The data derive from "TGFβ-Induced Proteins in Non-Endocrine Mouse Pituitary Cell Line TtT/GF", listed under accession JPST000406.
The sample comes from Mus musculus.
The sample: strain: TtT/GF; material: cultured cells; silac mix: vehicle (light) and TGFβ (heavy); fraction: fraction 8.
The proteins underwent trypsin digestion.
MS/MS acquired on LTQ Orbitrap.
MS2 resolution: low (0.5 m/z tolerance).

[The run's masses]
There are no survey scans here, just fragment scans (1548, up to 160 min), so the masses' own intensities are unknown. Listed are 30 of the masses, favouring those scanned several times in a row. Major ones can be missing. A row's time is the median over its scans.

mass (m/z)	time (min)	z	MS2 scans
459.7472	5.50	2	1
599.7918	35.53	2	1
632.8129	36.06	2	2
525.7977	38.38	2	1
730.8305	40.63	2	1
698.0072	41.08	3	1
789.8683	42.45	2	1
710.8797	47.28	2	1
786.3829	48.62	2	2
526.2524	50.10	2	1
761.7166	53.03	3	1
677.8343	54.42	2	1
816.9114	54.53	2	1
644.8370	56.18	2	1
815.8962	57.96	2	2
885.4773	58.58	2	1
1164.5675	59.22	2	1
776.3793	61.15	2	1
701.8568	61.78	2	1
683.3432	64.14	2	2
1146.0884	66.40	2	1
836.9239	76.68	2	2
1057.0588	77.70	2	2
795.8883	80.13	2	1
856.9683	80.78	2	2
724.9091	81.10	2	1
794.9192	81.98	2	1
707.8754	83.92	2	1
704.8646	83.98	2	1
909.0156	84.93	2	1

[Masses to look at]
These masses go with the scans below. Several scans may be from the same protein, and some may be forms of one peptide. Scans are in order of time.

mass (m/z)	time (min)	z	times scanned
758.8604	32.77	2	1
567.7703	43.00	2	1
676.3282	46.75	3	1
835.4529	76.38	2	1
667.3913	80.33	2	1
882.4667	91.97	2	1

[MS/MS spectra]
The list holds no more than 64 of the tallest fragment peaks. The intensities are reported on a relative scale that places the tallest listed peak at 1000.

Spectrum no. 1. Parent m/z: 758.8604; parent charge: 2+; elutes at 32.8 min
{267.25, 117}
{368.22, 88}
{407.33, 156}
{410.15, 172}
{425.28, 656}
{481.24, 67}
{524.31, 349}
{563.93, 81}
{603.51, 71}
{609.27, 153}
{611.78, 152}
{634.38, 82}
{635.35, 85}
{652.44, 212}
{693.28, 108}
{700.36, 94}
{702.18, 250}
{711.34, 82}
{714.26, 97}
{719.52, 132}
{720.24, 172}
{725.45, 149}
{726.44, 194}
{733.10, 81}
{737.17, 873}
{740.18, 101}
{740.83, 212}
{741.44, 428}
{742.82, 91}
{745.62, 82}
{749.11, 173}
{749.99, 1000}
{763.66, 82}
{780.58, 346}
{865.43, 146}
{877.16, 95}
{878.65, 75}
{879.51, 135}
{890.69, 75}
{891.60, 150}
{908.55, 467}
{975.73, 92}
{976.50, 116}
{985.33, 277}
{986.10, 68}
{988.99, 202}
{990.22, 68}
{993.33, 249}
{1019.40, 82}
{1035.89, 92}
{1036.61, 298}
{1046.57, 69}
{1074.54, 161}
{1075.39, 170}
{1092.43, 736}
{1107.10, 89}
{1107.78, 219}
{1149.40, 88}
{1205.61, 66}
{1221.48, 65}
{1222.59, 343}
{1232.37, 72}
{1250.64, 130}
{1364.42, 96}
Annotated peaks: 267.25 (y2 +NK[Label:13C(6)]), 368.22 (y3 +T), 425.28 (y4 +G), 524.31 (y5 +V), 652.44 (y6 +Q), 780.58 (y7 +Q), 908.55 (y8 +Q), 1036.61 (y9 +Q), 1222.59 (y11 +DA), 611.78 (y11^2+), 693.28 (y12^2+ +Y), 410.15 (b3 +MYD), 481.24 (b4 +A), 609.27 (b5 +Q), 737.17 (b6 +Q), 865.43 (b7 +Q), 993.33 (b8 +Q), 1092.43 (b9 +V), 1149.40 (b10 +G), 1250.64 (b11 +T), 407.33 (y4-H2O), 634.38 (y6-H2O), 635.35 (y6-NH3), 890.69 (y8-H2O), 1205.61 (y11-NH3), 720.24 (b6-NH3), 976.50 (b8-NH3), 1074.54 (b9-H2O), 1075.39 (b9-NH3), 749.99 (precursor-H2O^2+)
ID: MYDAQQQQVGTNK[Label:13C(6)]
Confidence: confident, 99%
Lower-ranked matches: none

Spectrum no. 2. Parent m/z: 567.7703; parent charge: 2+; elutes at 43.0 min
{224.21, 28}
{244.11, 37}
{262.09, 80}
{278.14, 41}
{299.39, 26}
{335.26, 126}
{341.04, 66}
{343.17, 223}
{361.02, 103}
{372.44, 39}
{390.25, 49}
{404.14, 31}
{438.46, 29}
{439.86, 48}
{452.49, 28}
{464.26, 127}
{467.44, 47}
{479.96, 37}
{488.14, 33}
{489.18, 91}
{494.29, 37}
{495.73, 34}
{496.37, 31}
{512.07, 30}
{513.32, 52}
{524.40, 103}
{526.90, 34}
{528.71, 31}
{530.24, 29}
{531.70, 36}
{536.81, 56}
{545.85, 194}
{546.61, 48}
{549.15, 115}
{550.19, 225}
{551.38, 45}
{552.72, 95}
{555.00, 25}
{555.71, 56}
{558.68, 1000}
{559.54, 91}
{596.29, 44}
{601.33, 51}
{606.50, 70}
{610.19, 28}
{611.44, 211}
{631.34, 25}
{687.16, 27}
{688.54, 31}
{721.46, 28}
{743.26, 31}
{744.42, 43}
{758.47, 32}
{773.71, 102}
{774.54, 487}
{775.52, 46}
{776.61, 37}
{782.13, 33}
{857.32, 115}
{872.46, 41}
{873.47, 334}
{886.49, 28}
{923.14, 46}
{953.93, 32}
Annotated peaks: 278.14 (y2 +PR[Label:13C(6)]), 335.26 (y3 +G), 464.26 (y4 +E), 611.44 (y5 +F), 774.54 (y6 +Y), 873.47 (y7 +V), 262.09 (b2 +C[Carbamidomethyl]T), 361.02 (b3 +V), 524.40 (b4 +Y), 857.32 (b7 +FEG), 244.11 (b2-H2O), 343.17 (b3-H2O), 558.68 (precursor-H2O^2+), 775.52 (y6 M+1)
ID: C[Carbamidomethyl]TVYFEGPR[Label:13C(6)]
Confidence: confident, 99%
Lower-ranked matches: none

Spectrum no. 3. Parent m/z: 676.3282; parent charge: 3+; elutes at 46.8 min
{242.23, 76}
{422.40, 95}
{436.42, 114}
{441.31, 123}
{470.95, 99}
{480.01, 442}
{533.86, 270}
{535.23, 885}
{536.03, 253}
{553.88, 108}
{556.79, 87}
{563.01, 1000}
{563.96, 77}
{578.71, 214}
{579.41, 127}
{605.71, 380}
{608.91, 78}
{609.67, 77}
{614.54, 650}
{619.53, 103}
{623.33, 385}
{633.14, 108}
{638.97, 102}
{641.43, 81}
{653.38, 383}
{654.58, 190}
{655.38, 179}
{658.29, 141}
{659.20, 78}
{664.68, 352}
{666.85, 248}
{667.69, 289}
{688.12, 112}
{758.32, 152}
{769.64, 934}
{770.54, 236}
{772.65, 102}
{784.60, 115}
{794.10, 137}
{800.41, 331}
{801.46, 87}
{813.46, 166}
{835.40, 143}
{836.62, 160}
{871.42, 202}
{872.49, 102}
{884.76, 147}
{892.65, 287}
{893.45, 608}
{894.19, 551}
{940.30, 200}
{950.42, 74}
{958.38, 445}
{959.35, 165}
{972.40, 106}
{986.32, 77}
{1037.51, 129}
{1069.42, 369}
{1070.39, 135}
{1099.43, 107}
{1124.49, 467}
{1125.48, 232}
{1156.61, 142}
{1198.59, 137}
Annotated peaks: 441.31 (y3 +C[Carbamidomethyl]QK[Label:13C(6)]), 653.38 (y5 +PD), 800.41 (y6 +F), 972.40 (y8 +GD), 1069.42 (y9 +P), 535.23 (y9^2+), 1156.61 (y10 +S), 578.71 (y10^2+), 772.65 (y13^2+ +HHI), 893.45 (y15^2+ +LE), 242.23 (b2 +IQ), 758.32 (b6), 871.42 (b7 +I), 436.42 (b7^2+), 958.38 (b8 +S), 480.01 (b8^2+), 556.79 (b10^2+ +PG), 614.54 (b11^2+ +D), 688.12 (b12^2+ +F), 794.10 (b14^2+ +PD), 470.95 (b8-H2O^2+), 1037.51 (b9-H2O), 654.58 (y5 M+1), 801.46 (y6 M+1), 872.49 (b7 M+1), 959.35 (b8 M+1), 1070.39 (y9 M+1)
ID: IQLEHHISPGDFPDC[Carbamidomethyl]QK[Label:13C(6)]
Confidence: confident, 99%
Lower-ranked matches: none

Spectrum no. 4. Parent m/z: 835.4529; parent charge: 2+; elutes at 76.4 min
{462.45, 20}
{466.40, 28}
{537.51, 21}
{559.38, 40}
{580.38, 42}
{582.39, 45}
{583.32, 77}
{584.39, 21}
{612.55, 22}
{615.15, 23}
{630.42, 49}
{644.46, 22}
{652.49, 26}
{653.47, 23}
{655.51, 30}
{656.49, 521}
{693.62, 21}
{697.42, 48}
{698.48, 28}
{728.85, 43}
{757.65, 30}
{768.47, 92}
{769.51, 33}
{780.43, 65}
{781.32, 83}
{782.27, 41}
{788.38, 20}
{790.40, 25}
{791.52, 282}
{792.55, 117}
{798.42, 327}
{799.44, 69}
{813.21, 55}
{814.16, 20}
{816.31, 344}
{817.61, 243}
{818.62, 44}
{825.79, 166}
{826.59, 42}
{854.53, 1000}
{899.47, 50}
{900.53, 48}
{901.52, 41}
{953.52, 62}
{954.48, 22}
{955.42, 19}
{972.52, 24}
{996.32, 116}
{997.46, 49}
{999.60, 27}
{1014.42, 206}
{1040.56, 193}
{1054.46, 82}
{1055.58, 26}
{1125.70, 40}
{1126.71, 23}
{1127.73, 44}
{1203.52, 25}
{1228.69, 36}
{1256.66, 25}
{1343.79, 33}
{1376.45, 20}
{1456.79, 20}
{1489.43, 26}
Annotated peaks: 462.45 (y4), 559.38 (y5 +P), 656.49 (y6 +P), 757.65 (y7 +T), 854.53 (y8 +P), 1040.56 (y9 +W), 1127.73 (y10 +S), 1228.69 (y11 +T), 1343.79 (y12 +D), 1456.79 (y13 +L), 728.85 (y13^2+), 630.42 (b6), 816.31 (b7 +W), 1014.42 (b9 +PT), 798.42 (b7-H2O), 996.32 (b9-H2O)
ID: NVLDTSWPTPPPALR[Label:13C(6)]
Confidence: confident, 99%
Lower-ranked matches: none

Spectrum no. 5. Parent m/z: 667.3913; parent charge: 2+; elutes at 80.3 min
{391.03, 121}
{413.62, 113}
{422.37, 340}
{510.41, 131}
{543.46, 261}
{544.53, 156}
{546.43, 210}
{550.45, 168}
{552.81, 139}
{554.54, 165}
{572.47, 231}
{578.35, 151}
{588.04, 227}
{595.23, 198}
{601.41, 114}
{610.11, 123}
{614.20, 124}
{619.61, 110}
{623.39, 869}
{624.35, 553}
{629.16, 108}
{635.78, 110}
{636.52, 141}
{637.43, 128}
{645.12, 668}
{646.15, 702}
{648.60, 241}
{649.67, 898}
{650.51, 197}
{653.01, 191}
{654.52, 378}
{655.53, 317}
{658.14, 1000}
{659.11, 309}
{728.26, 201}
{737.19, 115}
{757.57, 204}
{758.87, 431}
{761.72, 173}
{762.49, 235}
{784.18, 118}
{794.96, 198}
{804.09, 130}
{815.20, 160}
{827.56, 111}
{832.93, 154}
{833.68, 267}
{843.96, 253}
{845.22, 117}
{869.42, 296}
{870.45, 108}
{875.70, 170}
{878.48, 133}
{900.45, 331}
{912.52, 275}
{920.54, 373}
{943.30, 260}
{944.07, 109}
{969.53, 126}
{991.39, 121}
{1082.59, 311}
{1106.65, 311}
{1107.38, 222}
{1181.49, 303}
Annotated peaks: 422.37 (y4), 550.45 (y5 +Q), 762.49 (y7 +VI), 833.68 (y8 +A), 920.54 (y9 +S), 1106.65 (y11 +DA), 572.47 (b6), 912.52 (b9 +VIQ), 969.53 (b10 +G), 1082.59 (b11 +L), 1181.49 (b12 +V), 658.14 (precursor-H2O^2+)
ID: NLDASAVIQGLVK[Label:13C(6)]
Confidence: confident, 99%
Lower-ranked matches: none

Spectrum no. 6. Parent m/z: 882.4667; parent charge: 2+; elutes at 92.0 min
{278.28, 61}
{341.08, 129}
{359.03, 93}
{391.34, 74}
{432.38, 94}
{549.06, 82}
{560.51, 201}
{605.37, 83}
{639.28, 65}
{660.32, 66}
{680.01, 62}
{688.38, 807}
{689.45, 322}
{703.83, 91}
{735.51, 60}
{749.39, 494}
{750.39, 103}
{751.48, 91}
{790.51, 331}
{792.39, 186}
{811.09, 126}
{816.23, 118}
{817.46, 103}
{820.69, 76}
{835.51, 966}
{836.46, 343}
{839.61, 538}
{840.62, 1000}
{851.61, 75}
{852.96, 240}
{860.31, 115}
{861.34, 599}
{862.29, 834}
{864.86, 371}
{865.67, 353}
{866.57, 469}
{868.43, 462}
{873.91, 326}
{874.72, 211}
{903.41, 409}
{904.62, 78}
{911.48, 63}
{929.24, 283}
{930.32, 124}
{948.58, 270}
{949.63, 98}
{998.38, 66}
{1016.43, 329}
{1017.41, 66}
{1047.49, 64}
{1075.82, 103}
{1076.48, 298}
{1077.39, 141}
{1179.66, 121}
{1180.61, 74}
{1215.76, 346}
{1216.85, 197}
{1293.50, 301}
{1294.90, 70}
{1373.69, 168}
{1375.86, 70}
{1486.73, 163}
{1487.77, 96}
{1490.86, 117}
Annotated peaks: 278.28 (y2 +PR[Label:13C(6)]), 391.34 (y3 +L), 688.38 (y6 +PSL), 835.51 (y7 +F), 948.58 (y8 +I), 1215.76 (y11 +PGL), 1375.86 (y12 +C[Carbamidomethyl]), 1490.86 (y13 +D), 549.06 (b4), 816.23 (b7 +PGL), 1076.48 (b9 +IF), 1373.69 (b12 +PSL), 1486.73 (b13 +L), 911.48 (b8-H2O), 873.91 (precursor-H2O^2+), 689.45 (y6 M+1), 836.46 (y7 M+1), 949.63 (y8 M+1), 1077.39 (b9 M+1), 1216.85 (y11 M+1), 1487.77 (b13 M+1)
ID: LC[Carbamidomethyl]DC[Carbamidomethyl]PGLIFPSLLPR[Label:13C(6)]
Confidence: confident, 99%
Lower-ranked matches: none

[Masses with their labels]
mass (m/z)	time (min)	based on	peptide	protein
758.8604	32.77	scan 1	MYDAQQQQVGTNK[Label:13C(6)]	Lrp1
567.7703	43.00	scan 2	C[Carbamidomethyl]TVYFEGPR[Label:13C(6)]	Lrp1
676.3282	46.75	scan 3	IQLEHHISPGDFPDC[Carbamidomethyl]QK[Label:13C(6)]	Ehd2
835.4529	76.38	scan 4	NVLDTSWPTPPPALR[Label:13C(6)]	Myo1c
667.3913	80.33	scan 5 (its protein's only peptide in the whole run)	NLDASAVIQGLVK[Label:13C(6)]	Wdr75 (rests on one peptide)
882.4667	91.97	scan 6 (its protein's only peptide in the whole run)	LC[Carbamidomethyl]DC[Carbamidomethyl]PGLIFPSLLPR[Label:13C(6)]	Gnl1 (rests on one peptide)

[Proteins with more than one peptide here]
- Scans 1 and 2: 2 peptides of Prolow-density lipoprotein receptor-related protein 1 (Lrp1, Q91ZX7). These scans cover residues 795-807 and 4331-4339 of its 4545 residues.